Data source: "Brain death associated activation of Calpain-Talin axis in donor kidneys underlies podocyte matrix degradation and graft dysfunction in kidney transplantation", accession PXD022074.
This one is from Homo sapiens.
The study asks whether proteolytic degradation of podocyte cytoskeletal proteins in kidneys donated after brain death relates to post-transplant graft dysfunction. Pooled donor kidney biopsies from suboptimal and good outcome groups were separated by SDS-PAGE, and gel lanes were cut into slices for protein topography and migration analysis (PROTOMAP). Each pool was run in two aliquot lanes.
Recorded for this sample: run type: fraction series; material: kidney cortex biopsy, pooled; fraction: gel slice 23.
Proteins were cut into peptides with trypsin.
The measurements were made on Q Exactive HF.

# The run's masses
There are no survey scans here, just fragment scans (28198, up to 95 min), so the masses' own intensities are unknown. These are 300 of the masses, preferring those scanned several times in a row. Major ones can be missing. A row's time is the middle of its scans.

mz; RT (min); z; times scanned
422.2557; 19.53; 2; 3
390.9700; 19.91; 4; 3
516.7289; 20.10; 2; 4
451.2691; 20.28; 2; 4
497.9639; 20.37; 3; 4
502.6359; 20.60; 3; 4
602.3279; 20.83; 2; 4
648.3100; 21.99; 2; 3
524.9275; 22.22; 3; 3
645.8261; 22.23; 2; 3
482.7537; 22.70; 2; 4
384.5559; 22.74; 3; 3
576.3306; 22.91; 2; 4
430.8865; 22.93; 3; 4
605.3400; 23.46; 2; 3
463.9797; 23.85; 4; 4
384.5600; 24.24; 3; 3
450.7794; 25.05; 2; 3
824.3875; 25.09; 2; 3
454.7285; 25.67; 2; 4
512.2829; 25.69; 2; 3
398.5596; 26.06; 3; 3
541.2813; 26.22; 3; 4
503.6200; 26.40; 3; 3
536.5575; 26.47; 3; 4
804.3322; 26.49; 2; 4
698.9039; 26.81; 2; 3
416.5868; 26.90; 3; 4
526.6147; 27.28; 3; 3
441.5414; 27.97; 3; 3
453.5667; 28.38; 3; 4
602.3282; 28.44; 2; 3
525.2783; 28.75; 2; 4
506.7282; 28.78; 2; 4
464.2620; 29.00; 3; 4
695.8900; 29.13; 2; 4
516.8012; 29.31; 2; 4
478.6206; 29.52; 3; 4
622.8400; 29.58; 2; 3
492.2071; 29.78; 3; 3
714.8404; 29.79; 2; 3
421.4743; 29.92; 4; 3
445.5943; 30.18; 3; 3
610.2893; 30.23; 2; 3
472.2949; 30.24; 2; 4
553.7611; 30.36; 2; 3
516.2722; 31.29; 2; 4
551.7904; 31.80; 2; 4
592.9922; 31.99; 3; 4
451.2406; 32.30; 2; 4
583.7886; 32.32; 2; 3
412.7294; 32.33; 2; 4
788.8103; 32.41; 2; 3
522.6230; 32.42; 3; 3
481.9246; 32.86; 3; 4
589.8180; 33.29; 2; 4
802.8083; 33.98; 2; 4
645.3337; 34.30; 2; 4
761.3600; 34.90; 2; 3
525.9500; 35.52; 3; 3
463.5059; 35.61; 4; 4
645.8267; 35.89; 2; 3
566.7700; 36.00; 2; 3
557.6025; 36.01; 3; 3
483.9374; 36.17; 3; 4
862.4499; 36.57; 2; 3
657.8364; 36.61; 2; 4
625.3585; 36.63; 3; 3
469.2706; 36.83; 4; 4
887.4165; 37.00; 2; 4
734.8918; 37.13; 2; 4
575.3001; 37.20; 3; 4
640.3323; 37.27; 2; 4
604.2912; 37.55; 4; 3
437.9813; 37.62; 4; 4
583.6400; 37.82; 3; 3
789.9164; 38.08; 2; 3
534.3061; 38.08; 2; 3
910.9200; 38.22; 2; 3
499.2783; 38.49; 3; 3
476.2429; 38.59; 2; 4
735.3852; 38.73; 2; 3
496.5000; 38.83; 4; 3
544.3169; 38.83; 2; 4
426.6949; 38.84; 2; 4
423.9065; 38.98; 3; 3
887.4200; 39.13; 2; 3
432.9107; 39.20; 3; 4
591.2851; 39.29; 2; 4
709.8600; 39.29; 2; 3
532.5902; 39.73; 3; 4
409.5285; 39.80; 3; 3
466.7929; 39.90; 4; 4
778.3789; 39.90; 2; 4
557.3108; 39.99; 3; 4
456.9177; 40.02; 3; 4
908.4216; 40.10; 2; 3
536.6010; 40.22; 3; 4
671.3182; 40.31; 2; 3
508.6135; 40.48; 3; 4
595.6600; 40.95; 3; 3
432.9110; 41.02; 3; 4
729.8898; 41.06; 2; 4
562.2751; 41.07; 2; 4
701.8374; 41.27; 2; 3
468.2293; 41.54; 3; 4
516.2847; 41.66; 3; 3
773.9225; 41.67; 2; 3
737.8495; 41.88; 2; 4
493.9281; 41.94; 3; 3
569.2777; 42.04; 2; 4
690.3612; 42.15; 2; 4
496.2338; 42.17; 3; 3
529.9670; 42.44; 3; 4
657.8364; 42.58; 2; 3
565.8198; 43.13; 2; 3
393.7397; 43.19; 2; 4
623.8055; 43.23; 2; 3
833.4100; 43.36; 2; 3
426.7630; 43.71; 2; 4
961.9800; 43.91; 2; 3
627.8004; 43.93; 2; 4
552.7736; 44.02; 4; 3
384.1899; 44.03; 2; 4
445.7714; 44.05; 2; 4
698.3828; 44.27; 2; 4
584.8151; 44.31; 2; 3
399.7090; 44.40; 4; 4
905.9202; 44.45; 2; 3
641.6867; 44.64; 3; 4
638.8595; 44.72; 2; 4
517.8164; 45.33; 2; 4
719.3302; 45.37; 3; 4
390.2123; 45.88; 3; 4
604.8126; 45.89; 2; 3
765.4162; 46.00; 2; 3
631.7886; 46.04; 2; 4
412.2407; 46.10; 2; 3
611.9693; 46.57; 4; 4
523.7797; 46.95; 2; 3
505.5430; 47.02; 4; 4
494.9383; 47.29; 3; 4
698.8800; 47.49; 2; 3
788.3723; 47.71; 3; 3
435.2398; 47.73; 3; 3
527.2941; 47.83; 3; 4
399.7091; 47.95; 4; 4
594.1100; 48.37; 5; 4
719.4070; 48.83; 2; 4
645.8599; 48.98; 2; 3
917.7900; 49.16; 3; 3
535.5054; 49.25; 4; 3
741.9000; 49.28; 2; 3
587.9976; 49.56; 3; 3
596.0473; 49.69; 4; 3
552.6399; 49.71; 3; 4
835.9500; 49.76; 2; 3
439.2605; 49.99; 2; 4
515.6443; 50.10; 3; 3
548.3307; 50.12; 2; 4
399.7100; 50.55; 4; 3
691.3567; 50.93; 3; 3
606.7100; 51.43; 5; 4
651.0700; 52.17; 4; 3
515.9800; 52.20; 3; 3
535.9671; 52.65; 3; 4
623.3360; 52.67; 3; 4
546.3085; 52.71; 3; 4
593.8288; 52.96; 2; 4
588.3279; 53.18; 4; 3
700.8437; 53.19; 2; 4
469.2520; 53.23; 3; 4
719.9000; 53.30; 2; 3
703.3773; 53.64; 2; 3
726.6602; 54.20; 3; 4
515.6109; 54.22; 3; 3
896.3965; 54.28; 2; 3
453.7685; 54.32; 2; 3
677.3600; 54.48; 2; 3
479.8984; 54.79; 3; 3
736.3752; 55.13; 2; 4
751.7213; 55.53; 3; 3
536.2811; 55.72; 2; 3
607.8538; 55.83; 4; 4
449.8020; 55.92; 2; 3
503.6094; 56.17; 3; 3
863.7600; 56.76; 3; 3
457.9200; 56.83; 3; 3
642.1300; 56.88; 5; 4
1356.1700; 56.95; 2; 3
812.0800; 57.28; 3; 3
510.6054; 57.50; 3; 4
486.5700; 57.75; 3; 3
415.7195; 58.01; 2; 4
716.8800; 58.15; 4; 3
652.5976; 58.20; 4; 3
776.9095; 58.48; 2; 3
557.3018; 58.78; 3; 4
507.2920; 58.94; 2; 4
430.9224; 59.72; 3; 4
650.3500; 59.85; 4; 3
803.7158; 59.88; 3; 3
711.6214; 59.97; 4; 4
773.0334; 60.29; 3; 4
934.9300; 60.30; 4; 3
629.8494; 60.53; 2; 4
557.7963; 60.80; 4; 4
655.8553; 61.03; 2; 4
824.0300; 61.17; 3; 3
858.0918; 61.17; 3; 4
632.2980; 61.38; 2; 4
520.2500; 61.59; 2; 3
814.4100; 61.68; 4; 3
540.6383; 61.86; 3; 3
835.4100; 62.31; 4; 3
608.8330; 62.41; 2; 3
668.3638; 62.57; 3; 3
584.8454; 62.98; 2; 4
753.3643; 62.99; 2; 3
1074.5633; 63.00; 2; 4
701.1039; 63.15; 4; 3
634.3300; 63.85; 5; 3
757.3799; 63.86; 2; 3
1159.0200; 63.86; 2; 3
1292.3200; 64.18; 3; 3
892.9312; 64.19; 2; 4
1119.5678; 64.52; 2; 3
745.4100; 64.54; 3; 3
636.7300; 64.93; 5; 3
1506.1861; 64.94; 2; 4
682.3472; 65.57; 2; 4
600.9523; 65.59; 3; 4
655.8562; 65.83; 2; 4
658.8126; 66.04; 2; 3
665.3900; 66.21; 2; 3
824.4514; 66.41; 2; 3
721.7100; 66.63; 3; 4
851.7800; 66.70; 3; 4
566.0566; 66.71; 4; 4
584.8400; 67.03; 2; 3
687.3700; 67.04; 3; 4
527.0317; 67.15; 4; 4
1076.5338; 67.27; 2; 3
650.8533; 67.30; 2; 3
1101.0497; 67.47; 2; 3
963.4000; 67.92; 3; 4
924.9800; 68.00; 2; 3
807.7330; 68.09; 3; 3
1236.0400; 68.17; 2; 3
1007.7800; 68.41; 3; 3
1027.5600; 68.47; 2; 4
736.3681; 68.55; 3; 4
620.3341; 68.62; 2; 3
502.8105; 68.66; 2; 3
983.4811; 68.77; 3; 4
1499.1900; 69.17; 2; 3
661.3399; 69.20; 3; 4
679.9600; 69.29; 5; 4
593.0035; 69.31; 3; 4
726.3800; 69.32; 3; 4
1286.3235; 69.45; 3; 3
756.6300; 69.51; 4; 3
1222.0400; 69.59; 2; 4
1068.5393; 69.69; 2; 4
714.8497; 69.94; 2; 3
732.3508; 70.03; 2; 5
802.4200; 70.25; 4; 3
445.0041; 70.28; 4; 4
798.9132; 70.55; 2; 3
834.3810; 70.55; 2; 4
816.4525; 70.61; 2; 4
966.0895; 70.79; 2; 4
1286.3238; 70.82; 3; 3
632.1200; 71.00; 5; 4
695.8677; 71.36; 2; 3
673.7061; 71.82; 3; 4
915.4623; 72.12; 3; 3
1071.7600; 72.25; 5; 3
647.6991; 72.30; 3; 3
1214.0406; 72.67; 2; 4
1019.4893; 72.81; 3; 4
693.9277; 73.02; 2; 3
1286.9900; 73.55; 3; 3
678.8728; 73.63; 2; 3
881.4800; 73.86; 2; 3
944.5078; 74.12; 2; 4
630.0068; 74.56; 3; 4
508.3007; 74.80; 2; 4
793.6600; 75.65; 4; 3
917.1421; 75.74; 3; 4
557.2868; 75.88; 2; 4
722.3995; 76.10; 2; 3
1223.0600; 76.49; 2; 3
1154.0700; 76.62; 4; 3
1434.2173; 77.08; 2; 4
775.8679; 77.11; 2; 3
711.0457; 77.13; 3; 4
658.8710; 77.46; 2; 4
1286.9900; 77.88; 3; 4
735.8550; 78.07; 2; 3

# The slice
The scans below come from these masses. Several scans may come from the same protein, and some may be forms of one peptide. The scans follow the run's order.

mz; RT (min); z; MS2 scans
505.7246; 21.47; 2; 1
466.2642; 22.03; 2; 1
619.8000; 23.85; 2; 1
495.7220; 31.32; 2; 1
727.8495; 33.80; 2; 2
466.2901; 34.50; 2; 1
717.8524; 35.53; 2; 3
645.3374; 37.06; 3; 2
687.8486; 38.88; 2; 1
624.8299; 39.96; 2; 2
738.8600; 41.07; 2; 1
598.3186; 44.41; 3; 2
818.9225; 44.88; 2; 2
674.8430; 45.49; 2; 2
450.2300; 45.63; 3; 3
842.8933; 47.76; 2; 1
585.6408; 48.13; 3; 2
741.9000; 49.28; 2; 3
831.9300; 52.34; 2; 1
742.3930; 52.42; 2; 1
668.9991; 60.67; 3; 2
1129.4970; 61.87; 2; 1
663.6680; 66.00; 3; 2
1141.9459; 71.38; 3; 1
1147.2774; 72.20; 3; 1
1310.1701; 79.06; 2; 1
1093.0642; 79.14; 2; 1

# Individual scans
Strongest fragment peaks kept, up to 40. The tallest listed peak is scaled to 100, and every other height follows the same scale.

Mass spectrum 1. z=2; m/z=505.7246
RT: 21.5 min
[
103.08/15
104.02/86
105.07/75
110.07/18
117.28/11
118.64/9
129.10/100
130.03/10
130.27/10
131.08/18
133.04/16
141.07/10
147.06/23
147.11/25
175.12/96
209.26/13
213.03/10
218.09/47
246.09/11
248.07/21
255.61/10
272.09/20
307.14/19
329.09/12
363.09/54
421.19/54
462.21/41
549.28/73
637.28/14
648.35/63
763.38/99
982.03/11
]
Annotation: y1 at 175.12, y3 at 421.19, y4 at 549.28, y5 at 648.35, y6 at 763.38, y7^2 at 462.21, b2 at 248.07, b3 at 363.09, imm. C(cam) at 133.04
Candidate peptides:
- SC[Carbamidomethyl]DVKMDR (almost certain, 99%)
Protein: Transcription elongation factor 1 homolog (ELOF1, P60002)

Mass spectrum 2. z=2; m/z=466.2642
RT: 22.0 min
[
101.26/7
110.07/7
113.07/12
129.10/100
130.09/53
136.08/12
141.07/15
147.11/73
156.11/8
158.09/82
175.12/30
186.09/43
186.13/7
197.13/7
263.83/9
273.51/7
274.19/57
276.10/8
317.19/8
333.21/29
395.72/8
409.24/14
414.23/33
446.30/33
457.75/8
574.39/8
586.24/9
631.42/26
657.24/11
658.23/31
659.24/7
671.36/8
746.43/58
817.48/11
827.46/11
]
Annotation: y1 at 147.11, y3 at 333.21, y4 at 446.30, y5 at 574.39, y6 at 631.42, y7 at 746.43, y8 at 817.48, y8^2 at 409.24, b2 at 186.09, y1-H2O at 129.10, y1-NH3 at 130.09, a2 at 158.09, precursor-NH3^2 at 457.75, int GK at 186.13, int DGKL at 414.23
Candidate peptides:
- NADGKLSVK (almost certain, 99%)
Protein: Costars family protein ABRACL (ABRACL, Q9P1F3)

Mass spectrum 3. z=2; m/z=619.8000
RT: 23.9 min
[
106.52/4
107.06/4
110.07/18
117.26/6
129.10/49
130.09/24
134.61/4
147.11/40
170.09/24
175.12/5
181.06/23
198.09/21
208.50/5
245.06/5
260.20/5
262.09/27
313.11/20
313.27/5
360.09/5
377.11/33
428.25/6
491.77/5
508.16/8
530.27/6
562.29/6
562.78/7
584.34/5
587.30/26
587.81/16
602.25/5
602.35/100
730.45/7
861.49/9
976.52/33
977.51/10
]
Annotation: y1 at 147.11, y2 at 260.20, y6 at 602.35, y7 at 730.45, y8 at 861.49, y9 at 976.52, y10^2 at 562.29, b2 at 262.09, b3 at 377.11, b4 at 508.16, y1-H2O at 129.10, y1-NH3 at 130.09, y6-H2O at 584.34, b2-CH4SO at 198.09, b2-NH3 at 245.06, b3-CH4SO at 313.11, b3-NH3 at 360.09, precursor-CH4SO^2 at 587.30
Candidate peptides:
- NM[Oxidation]DMKPGSTLK as its M+1 isotope (almost certain, 99%)
Protein: Galectin-2 (LGALS2, P05162)

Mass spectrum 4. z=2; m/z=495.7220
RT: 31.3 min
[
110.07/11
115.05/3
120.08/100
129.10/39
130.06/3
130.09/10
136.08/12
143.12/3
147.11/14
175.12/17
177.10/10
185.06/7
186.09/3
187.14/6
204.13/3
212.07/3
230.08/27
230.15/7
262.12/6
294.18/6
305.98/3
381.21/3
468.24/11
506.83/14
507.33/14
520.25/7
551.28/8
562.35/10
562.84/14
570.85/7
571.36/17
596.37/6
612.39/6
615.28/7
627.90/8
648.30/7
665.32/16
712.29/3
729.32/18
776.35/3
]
Annotation: y1 at 147.11, y2 at 294.18, y3 at 381.21, y4 at 468.24, y5 at 615.28, y6 at 729.32, b2 at 115.05, b3 at 262.12, y1-H2O at 129.10, y1-NH3 at 130.09, y5-CH4SO at 551.28, y6-CH4SO at 665.32, imm. F at 120.08
Candidate peptides:
- GGFNM[Oxidation]SSFK (almost certain, 99%)
Protein: Galectin-2 (LGALS2, P05162)

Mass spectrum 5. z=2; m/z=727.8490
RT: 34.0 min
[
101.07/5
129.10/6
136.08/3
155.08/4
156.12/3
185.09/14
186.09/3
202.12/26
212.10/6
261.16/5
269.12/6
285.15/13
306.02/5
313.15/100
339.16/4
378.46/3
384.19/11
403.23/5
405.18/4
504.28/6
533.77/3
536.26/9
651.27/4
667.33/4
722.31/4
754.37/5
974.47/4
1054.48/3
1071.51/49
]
Annotation: y2 at 261.16, y4 at 403.23, y5 at 504.28, y7 at 754.37, y9 at 974.47, y10 at 1071.51, y10^2 at 536.26, b2 at 185.09, b3 at 313.15, b4 at 384.19, y1-H2O at 129.10, y10-NH3 at 1054.48, a3 at 285.15, int PG at 155.08, int GQ at 186.09, int PGYS at 405.18, imm. Q at 101.07, imm. Y at 136.08
Candidate peptides:
- [Delta:H(2)C(2)]-TGQAPGYSYTAANK (highly likely, 85%)
Protein: Cytochrome c (CYCS, P99999)

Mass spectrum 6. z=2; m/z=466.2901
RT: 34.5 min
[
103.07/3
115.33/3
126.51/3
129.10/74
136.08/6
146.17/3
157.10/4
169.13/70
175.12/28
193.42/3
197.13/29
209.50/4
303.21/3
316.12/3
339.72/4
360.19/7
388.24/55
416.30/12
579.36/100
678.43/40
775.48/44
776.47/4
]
Annotation: y1 at 175.12, y2 at 303.21, y3 at 416.30, y4 at 579.36, y5 at 678.43, y5^2 at 339.72, y6 at 775.48, y6^2 at 388.24, b2 at 157.10, a2 at 129.10, int VP-CO at 169.13, int VP at 197.13, int PVY at 360.19, imm. Y at 136.08
Candidate peptides:
- GVPVYLKR (almost certain, 99%)
Protein: Cytochrome c oxidase subunit 7A2-like, mitochondrial (COX7A2L, O14548)

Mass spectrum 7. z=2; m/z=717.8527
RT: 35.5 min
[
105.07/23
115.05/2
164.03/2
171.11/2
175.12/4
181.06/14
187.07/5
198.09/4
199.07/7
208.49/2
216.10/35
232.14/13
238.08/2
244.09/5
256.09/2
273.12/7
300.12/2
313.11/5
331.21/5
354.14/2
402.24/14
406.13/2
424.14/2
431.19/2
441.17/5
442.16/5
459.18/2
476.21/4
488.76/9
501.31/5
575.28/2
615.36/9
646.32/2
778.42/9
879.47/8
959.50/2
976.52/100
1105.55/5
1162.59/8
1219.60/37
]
Annotation: y1 at 175.12, y2 at 232.14, y3 at 331.21, y4 at 402.24, y5 at 501.31, y6 at 615.36, y7 at 778.42, y8 at 879.47, y9 at 976.52, y9^2 at 488.76, y10 at 1105.55, y11 at 1162.59, y12 at 1219.60, b2 at 216.10, b3 at 273.12, b5 at 459.18, y9-NH3 at 959.50, b2-H2O at 198.09, b2-NH3 at 199.07, b3-NH3 at 256.09, b4-NH3 at 313.11, b5-H2O at 441.17, b5-NH3 at 442.16, a5 at 431.19, int GG at 115.05, int VA at 171.11, int GE at 187.07, int GGE at 244.09, int PTYN at 476.21, int PTYNVA at 646.32
Candidate peptides:
- SQGGEPTYNVAVGR (almost certain, 99%)
Protein: Profilin-2 (PFN2, P35080)

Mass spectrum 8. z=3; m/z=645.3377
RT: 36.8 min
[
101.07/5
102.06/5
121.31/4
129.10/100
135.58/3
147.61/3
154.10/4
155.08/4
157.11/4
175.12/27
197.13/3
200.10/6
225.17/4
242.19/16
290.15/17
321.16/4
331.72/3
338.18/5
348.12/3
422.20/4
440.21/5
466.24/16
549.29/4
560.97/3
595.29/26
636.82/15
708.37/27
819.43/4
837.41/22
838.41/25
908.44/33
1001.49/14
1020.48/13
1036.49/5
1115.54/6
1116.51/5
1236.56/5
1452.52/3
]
Annotation: y1 at 175.12, y2 at 338.18, y3 at 466.24, y4 at 595.29, y5 at 708.37, y6 at 837.41, y7 at 908.44, y8 at 1036.49, b2 at 242.19, y1-H2O at 157.11, y2-NH3 at 321.16, int QA at 200.10, imm. Q at 101.07, imm. E at 102.06
Candidate peptides:
- LKQAKEEAQAEIEQYR (almost certain, 98%)
Protein: V-type proton ATPase subunit G 1 (ATP6V1G1, O75348)

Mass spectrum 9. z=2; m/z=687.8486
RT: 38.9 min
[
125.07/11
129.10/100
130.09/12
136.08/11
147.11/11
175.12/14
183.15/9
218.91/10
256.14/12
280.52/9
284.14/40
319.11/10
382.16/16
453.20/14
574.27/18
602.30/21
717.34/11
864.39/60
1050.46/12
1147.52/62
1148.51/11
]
Annotation: y1 at 175.12, y5 at 602.30, y6 at 717.34, y7 at 864.39, y8 at 1050.46, y9 at 1147.52, y9^2 at 574.27, int PW-CO at 256.14, int PW at 284.14
Candidate peptides:
- KVPWFDQQNGR (almost certain, 99%)
Protein: Histone H1.10 (H1-10, Q92522)

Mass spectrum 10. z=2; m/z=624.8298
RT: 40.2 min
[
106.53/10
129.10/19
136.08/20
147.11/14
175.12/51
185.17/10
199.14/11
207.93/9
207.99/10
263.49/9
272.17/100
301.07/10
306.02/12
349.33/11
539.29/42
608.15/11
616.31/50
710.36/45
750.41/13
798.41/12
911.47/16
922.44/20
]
Annotation: y1 at 175.12, y5 at 710.36, y7 at 922.44, b5 at 539.29, b7 at 798.41, b8 at 911.47, precursor-NH3^2 at 616.31, imm. Y at 136.08
Candidate peptides:
- RGLPDQMLYR (almost certain, 99%)
Protein: Cytochrome c oxidase subunit 7A2-like, mitochondrial (COX7A2L, O14548)

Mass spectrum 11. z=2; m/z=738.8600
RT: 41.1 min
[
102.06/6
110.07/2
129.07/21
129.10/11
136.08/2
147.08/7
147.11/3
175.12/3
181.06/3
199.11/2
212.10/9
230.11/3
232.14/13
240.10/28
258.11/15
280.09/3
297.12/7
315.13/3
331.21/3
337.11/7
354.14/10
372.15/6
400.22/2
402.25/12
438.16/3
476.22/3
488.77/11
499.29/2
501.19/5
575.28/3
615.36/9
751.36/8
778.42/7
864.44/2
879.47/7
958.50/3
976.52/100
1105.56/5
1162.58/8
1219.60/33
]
Compared with scan 7, the neutral mass is about 42.01 Da heavier. The peaks in common include scan 7's y6, y7, y8, y9, y9^2, y10, y11 and y12. Moved by the same mass: scan 7's b2 to 258.11, b3 to 315.13, b5 to 501.19.
Annotation: y1 at 175.12, y2 at 232.14, y3 at 331.21, y4 at 402.25, y6 at 615.36, y7 at 778.42, y8 at 879.47, y9 at 976.52, y9^2 at 488.77, y10 at 1105.56, y11 at 1162.58, y12 at 1219.60, b2 at 258.11, b3 at 315.13, b4 at 372.15, b5 at 501.19, y9-H2O at 958.50, b2-H2O at 240.10, b3-H2O at 297.12, b4-H2O at 354.14, a1 at 102.06, a2 at 230.11, int PT at 199.11, int PTYN at 476.22, int PTYNV at 575.28, imm. Y at 136.08
Candidate peptides:
- [Acetyl]-SQGGEPTYNVAVGR (more likely than not, 75%)
Protein: Profilin-2 (PFN2, P35080), if the peptide is right

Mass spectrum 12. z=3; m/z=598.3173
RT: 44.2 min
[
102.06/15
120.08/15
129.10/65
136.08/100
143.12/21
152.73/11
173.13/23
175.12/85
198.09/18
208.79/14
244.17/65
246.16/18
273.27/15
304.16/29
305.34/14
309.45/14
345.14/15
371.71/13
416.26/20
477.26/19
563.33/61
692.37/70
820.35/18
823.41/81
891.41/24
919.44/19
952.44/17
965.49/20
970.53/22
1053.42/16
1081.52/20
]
Annotation: y1 at 175.12, y3 at 416.26, y4 at 563.33, y5 at 692.37, y6 at 823.41, y7 at 952.44, y8 at 1081.52, b8 at 970.53, b8-NH3^2 at 477.26, int SQE at 345.14, imm. E at 102.06, imm. F at 120.08
Candidate peptides:
- RKLVSQEEMEFIQR (almost certain, 99%)
Protein: Alpha-ketoglutarate dehydrogenase component 4 (KGD4, P82909)

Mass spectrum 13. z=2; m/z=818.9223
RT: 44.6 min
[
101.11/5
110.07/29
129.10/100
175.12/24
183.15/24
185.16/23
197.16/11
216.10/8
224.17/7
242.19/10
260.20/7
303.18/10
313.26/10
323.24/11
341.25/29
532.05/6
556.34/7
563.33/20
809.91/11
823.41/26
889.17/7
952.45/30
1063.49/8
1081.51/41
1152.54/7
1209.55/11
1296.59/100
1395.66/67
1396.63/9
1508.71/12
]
Relative to scan 12, the neutral mass is about 156.10 Da lighter. The peaks in common include that scan's y1, y4, y6, y7 and y8.
Annotation: y1 at 175.12, y2 at 303.18, y4 at 563.33, y6 at 823.41, y7 at 952.45, y8 at 1081.51, y9 at 1209.55, y10 at 1296.59, y11 at 1395.66, y12 at 1508.71, b2 at 242.19, b3 at 341.25, b5 at 556.34, y8-H2O at 1063.49, b2-H2O at 224.17, b3-H2O at 323.24, a1 at 101.11, a3 at 313.26, precursor-H2O^2 at 809.91, int SQ at 216.10
Candidate peptides:
- KLVSQEEMEFIQR (almost certain, 99%)
Protein: Alpha-ketoglutarate dehydrogenase component 4 (KGD4, P82909)

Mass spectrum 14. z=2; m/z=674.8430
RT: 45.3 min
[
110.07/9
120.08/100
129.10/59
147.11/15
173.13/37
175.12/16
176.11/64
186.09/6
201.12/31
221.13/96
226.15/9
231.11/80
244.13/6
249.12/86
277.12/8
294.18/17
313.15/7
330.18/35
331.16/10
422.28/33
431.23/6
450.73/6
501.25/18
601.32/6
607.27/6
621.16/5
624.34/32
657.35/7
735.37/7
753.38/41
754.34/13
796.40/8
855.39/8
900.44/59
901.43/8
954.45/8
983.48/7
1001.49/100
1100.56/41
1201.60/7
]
Annotation: y1 at 147.11, y2 at 294.18, y3 at 422.28, y5 at 624.34, y6 at 753.38, y7 at 900.44, y7^2 at 450.73, y8 at 1001.49, y8^2 at 501.25, y9 at 1100.56, y10 at 1201.60, y10^2 at 601.32, b2 at 249.12, y1-H2O at 129.10, y6-H2O at 735.37, y8-H2O at 983.48, b2-H2O at 231.11, b3-H2O at 330.18, b4-H2O at 431.23, a2 at 221.13, int TV-CO at 173.13, int TV at 201.12, int DK at 244.13, int FE at 277.12, int SDK-H2O at 313.15, int SDK at 331.16, imm. F at 120.08
Candidate peptides:
- FTVTFESDKFK (almost certain, 99%)
Protein: Galectin-2 (LGALS2, P05162)

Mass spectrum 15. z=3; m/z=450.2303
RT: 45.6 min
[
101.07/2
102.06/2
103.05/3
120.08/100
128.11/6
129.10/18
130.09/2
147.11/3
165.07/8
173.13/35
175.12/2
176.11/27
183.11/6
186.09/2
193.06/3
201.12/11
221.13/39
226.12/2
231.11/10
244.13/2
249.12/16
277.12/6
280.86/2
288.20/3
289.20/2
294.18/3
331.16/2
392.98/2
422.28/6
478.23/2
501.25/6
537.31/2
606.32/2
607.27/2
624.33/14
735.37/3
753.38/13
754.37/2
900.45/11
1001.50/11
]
The same neutral mass as scan 14, in a different charge state and at about the same time. Recurring here: that scan's y1, y2, y3, y5, y6, y7, y8 and y8^2.
Annotation: y1 at 147.11, y2 at 294.18, y3 at 422.28, y4 at 537.31, y5 at 624.33, y6 at 753.38, y7 at 900.45, y8 at 1001.50, y8^2 at 501.25, b2 at 249.12, y1-H2O at 129.10, y1-NH3 at 130.09, y5-H2O at 606.32, y6-H2O at 735.37, b2-H2O at 231.11, a2 at 221.13, int TV-CO at 173.13, int TV-H2O at 183.11, int TV at 201.12, int DK at 244.13, int FE at 277.12, int SDKF at 478.23, imm. E at 102.06, imm. F at 120.08
Candidate peptides:
- FTVTFESDKFK (almost certain, 99%)
Protein: Galectin-2 (LGALS2, P05162)

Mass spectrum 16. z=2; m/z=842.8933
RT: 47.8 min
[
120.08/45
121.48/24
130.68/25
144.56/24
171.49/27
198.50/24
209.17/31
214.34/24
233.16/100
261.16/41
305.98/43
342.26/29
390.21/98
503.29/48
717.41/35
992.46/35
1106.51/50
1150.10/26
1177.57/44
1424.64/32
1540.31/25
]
Annotation: y3 at 390.21, y4 at 503.29, y9 at 1106.51, y10 at 1177.57, y12 at 1424.64, b2 at 261.16, a2 at 233.16, imm. F at 120.08
Candidate peptides:
- LFSC[Carbamidomethyl]ANC[Carbamidomethyl]DTILTNR (highly likely, 90%)
Protein: Protein yippee-like 5 (YPEL5, P62699)

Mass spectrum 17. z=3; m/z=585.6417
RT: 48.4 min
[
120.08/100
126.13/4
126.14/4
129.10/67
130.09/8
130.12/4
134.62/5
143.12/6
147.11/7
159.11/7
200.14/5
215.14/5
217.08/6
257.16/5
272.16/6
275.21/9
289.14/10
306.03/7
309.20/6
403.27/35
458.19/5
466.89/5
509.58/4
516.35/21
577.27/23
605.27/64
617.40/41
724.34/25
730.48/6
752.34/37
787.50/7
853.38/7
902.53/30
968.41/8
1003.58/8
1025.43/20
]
Annotation: y1 at 147.11, y2 at 275.21, y4 at 403.27, y5 at 516.35, y6 at 617.40, y6^2 at 309.20, y7 at 730.48, y8 at 787.50, y9 at 902.53, y10 at 1003.58, b4 at 458.19, b5 at 605.27, b6 at 752.34, b7 at 853.38, b8 at 968.41, b9 at 1025.43, y1-H2O at 129.10, y1-NH3 at 130.09, a5 at 577.27, a6 at 724.34, int AK at 200.14, int LT at 215.14, int TN[Deamidated] at 217.08, int GAK at 257.16, int GLT at 272.16, imm. F at 120.08
Candidate peptides:
- DREGFFTN[Deamidated]GLTLGAKK (almost certain, 99%)
Protein: Profilin-2 (PFN2, P35080)

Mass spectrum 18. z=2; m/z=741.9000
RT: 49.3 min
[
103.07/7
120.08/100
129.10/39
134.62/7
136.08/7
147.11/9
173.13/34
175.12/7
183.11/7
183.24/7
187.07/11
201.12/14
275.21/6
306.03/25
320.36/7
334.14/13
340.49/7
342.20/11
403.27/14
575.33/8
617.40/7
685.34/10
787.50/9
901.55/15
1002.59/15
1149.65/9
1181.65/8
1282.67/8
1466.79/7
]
Against scan 17, this peptide measures about 272.12 Da lighter. The peaks in common include scan 17's y1, y2, y4, y6 and y8.
Annotation: y1 at 147.11, y2 at 275.21, y4 at 403.27, y6 at 617.40, y8 at 787.50, y9 at 901.55, y10 at 1002.59, y11 at 1149.65, y11^2 at 575.33, b2 at 187.07, b3 at 334.14, y1-H2O at 129.10, imm. F at 120.08
Candidate peptides:
- EGFFTNGLTLGAKK (almost certain, 99%)
Protein: Profilin-2 (PFN2, P35080)

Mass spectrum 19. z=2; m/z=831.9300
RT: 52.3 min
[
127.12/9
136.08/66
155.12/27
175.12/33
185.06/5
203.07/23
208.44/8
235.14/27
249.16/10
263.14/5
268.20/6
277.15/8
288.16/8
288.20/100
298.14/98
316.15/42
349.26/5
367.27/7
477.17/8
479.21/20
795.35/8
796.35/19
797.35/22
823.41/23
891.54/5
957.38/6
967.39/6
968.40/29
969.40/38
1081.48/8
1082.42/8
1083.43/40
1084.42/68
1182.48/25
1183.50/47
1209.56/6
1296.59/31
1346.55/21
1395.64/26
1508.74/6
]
Relative to scan 13, this peptide measures about 26.02 Da heavier. The peaks in common include that scan's y1, y6, y9, y10, y11 and y12. Moved by the same mass: scan 13's b2 to 268.20, b3 to 367.27.
Annotation: y1 at 175.12, y6 at 823.41, y8 at 1081.48, y9 at 1209.56, y10 at 1296.59, y11 at 1395.64, y12 at 1508.74, b1 at 155.12, b2 at 268.20, b3 at 367.27, b3-H2O at 349.26, a1 at 127.12
Candidate peptides:
- [Delta:H(2)C(2)]-KLVSQEEMEFIQR (highly likely, 85%)
Protein: Alpha-ketoglutarate dehydrogenase component 4 (KGD4, P82909)

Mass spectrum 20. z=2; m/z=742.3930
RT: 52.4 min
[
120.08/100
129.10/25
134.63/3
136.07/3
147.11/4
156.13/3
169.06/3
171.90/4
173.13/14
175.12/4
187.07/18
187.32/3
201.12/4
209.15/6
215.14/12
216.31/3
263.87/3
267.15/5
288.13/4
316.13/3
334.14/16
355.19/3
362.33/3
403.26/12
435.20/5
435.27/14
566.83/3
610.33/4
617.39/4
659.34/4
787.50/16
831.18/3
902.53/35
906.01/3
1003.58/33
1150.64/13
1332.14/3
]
Compared with scan 18, the neutral mass is about 0.99 Da heavier. Shared peaks include scan 18's b2, b3, y1, y4, y6 and y8. Shifted by that mass: scan 18's y9 to 902.53, y10 to 1003.58, y11 to 1150.64.
Annotation: y1 at 147.11, y4 at 403.26, y6 at 617.39, y8 at 787.50, y9 at 902.53, y10 at 1003.58, y11 at 1150.64, b2 at 187.07, b3 at 334.14, y1-H2O at 129.10, y11-H2O^2 at 566.83, b2-H2O at 169.06, b3-H2O at 316.13, int LT at 215.14, imm. F at 120.08
Candidate peptides:
- EGFFTN[Deamidated]GLTLGAKK (almost certain, 99%)
Protein: Profilin-2 (PFN2, P35080)

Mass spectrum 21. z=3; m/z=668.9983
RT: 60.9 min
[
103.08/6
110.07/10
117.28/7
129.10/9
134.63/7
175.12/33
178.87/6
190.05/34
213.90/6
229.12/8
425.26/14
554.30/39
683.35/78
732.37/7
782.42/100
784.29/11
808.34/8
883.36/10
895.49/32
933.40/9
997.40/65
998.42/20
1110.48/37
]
Annotation: y1 at 175.12, y3 at 425.26, y4 at 554.30, y5 at 683.35, y6 at 782.42, y7 at 895.49, b1 at 190.05, b6 at 784.29, b7 at 883.36, b8 at 997.40, b9 at 1110.48, int EV at 229.12, imm. H at 110.07
Candidate peptides:
- [Acetyl]-M[Oxidation]NVDHEVNLLVEEIHR (almost certain, 99%)
Protein: Costars family protein ABRACL (ABRACL, Q9P1F3)

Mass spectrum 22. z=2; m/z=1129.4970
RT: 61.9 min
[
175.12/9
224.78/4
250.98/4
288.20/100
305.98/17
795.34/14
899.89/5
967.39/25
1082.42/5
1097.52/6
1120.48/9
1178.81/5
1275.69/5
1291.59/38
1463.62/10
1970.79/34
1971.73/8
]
Annotation: y1 at 175.12, y2 at 288.20, y6 at 795.34, y8 at 967.39, y9 at 1082.42, b11 at 1291.59, b13 at 1463.62, b17 at 1970.79, y15-NH3^2 at 899.89, precursor-H2O^2 at 1120.48
Candidate peptides:
- C[Pyro-carbamidomethyl]SVIRDSLYVDGDC[Carbamidomethyl]TMDIR (less likely, 35%)
Protein: Profilin-2 (PFN2, P35080), if the peptide is right

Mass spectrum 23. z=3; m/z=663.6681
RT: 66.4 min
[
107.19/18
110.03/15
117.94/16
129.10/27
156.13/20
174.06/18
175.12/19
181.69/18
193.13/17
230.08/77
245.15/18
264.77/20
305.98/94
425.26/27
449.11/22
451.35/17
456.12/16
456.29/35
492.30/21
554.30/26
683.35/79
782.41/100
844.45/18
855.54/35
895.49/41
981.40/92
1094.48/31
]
Relative to scan 21, this peptide measures about 15.99 Da lighter. Shared peaks include that scan's y1, y3, y4, y5, y6 and y7. Moved by the same mass: scan 21's b1 to 174.06, b8 to 981.40, b9 to 1094.48.
Annotation: y1 at 175.12, y3 at 425.26, y4 at 554.30, y5 at 683.35, y6 at 782.41, y7 at 895.49, b1 at 174.06, b8 at 981.40, b9 at 1094.48
Candidate peptides:
- [Acetyl]-MNVDHEVNLLVEEIHR (almost certain, 99%)
Protein: Costars family protein ABRACL (ABRACL, Q9P1F3)

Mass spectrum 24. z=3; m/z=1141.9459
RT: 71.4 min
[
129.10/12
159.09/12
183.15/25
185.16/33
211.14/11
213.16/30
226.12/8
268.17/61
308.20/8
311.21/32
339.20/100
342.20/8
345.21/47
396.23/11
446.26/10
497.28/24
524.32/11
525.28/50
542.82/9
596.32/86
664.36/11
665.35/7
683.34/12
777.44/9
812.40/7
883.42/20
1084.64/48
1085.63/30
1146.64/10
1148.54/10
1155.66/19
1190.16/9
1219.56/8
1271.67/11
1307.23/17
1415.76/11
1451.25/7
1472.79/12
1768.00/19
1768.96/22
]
Annotation: y3 at 345.21, y4 at 446.26, y6 at 664.36, y7 at 777.44, y10 at 1084.64, y10^2 at 542.82, y11 at 1155.66, y14 at 1472.79, y17 at 1768.00, b2 at 211.14, b3 at 268.17, b4 at 339.20, b5 at 525.28, b6 at 596.32, b7 at 683.34, b8 at 812.40, b9 at 883.42, y1-H2O at 129.10, b7-H2O at 665.35, a2 at 183.15, a4 at 311.21, a5 at 497.28, int PQ at 226.12, int PPI at 308.20, int PQGL at 396.23, int PQGLK at 524.32, imm. W at 159.09
Candidate peptides:
- [Delta:H(2)C(2)]-LAGAWASEAYSPQGLKPVVSTEAPPIIFATPTK (highly likely, 90%)
Protein: Cytochrome c oxidase subunit 7A2-like, mitochondrial (COX7A2L, O14548)

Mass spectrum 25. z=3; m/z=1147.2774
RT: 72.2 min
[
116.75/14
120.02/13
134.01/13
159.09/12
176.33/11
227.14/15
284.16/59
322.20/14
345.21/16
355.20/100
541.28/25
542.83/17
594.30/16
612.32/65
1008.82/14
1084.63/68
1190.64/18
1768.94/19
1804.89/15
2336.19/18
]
Annotation: y3 at 345.21, y10 at 1084.63, y10^2 at 542.83, b2 at 227.14, b3 at 284.16, b4 at 355.20, b5 at 541.28, b6 at 612.32, b6-H2O at 594.30, imm. W at 159.09
Candidate peptides:
- [Acetyl]-LAGAWASEAYSPQGLKPVVSTEAPPIIFATPTK (about even, 40%)
Protein: Cytochrome c oxidase subunit 7A2-like, mitochondrial (COX7A2L, O14548), if the peptide is right

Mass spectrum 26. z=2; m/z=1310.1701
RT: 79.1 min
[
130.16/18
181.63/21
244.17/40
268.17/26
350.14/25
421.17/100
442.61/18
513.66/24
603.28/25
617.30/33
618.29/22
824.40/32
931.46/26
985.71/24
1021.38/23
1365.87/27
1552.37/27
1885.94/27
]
Annotation: y2 at 244.17, y7 at 824.40, y17 at 1885.94, b3 at 350.14, b4 at 421.17, b6-H2O at 617.30, b10-H2O at 931.46
Candidate peptides:
- TTM[Oxidation]ALTVGGTIYC[Carbamidomethyl]LIALYMASQPK (about even, 60%)
Protein: Cytochrome c oxidase subunit 7A2-like, mitochondrial (COX7A2L, O14548), if the peptide is right

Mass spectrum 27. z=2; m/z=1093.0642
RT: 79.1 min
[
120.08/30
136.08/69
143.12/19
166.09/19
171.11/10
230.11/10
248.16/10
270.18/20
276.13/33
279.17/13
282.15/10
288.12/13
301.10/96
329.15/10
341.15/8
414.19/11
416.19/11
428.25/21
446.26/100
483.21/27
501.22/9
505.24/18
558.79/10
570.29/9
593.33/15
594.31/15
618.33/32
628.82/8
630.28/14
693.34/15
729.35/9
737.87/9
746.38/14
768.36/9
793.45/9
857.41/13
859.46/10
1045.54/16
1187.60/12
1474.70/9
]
Annotation: y1 at 166.09, y2 at 279.17, b2 at 276.13, b5 at 505.24, b6 at 618.33, b8 at 746.38, b9 at 859.46, b12 at 1187.60, b15 at 1474.70, b4-H2O at 416.19, b8-NH3 at 729.35, int SAA at 230.11, int LVG at 270.18, int EAS at 288.12, int QEA at 329.15, imm. F at 120.08, imm. Y at 136.08
Candidate peptides:
- FQSAAIGALQEASEAYLVGLF (highly likely, 90%)
Protein: Histone H3.3 (H3-3A, P84243)

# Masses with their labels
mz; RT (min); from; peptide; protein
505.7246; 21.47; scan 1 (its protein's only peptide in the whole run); SC[Carbamidomethyl]DVKMDR; ELOF1 (rests on one peptide)
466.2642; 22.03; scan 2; NADGKLSVK; ABRACL
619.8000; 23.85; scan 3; NM[Oxidation]DMKPGSTLK as its M+1 isotope; LGALS2
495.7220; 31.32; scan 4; GGFNM[Oxidation]SSFK; LGALS2
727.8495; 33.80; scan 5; [Delta:H(2)C(2)]-TGQAPGYSYTAANK; CYCS
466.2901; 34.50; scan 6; GVPVYLKR; COX7A2L
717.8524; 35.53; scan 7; SQGGEPTYNVAVGR; PFN2
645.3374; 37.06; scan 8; LKQAKEEAQAEIEQYR; ATP6V1G1
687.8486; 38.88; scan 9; KVPWFDQQNGR; H1-10
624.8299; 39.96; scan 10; RGLPDQMLYR; COX7A2L
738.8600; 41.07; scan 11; [Acetyl]-SQGGEPTYNVAVGR (uncertain); PFN2, if the peptide is right
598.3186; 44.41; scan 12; RKLVSQEEMEFIQR; KGD4
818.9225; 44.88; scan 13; KLVSQEEMEFIQR; KGD4
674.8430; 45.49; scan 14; FTVTFESDKFK; LGALS2
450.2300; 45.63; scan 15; FTVTFESDKFK; LGALS2
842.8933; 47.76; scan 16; LFSC[Carbamidomethyl]ANC[Carbamidomethyl]DTILTNR; YPEL5
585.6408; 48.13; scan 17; DREGFFTN[Deamidated]GLTLGAKK; PFN2
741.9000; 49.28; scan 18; EGFFTNGLTLGAKK; PFN2
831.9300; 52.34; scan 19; [Delta:H(2)C(2)]-KLVSQEEMEFIQR; KGD4
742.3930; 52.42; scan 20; EGFFTN[Deamidated]GLTLGAKK; PFN2
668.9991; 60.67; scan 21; [Acetyl]-M[Oxidation]NVDHEVNLLVEEIHR; ABRACL
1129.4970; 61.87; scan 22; C[Pyro-carbamidomethyl]SVIRDSLYVDGDC[Carbamidomethyl]TMDIR (only a guess); PFN2, if the peptide is right
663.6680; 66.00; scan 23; [Acetyl]-MNVDHEVNLLVEEIHR; ABRACL
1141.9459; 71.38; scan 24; [Delta:H(2)C(2)]-LAGAWASEAYSPQGLKPVVSTEAPPIIFATPTK; COX7A2L
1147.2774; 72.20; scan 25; [Acetyl]-LAGAWASEAYSPQGLKPVVSTEAPPIIFATPTK (only a guess); COX7A2L, if the peptide is right
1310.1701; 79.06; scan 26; TTM[Oxidation]ALTVGGTIYC[Carbamidomethyl]LIALYMASQPK (uncertain); COX7A2L, if the peptide is right
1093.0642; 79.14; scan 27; FQSAAIGALQEASEAYLVGLF; H3-3A

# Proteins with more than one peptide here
- Scans 2, 21 and 23: 2 peptides of Costars family protein ABRACL (ABRACL, Q9P1F3). These scans cover residues 1-16 and 21-29 of its 81 residues.
- Scans 3, 4, 14 and 15: 3 peptides of Galectin-2 (LGALS2, P05162). These scans cover residues 9-19, 84-94 and 121-129 of its 132 residues.
- Scans 6, 10 and 24: 3 peptides of Cytochrome c oxidase subunit 7A2-like, mitochondrial (COX7A2L, O14548). These scans cover residues 12-44 and 72-88 of its 114 residues. Scans 25 and 26 may belong here too.
- Scans 7, 17, 18 and 20: 3 peptides of Profilin-2 (PFN2, P35080). These scans cover residues 55-70 and 92-105 of its 140 residues. Scans 11 and 22 may belong here too.
- Scans 12, 13 and 19: 2 peptides of Alpha-ketoglutarate dehydrogenase component 4 (KGD4, P82909). These scans cover residues 86-99 of its 103 residues.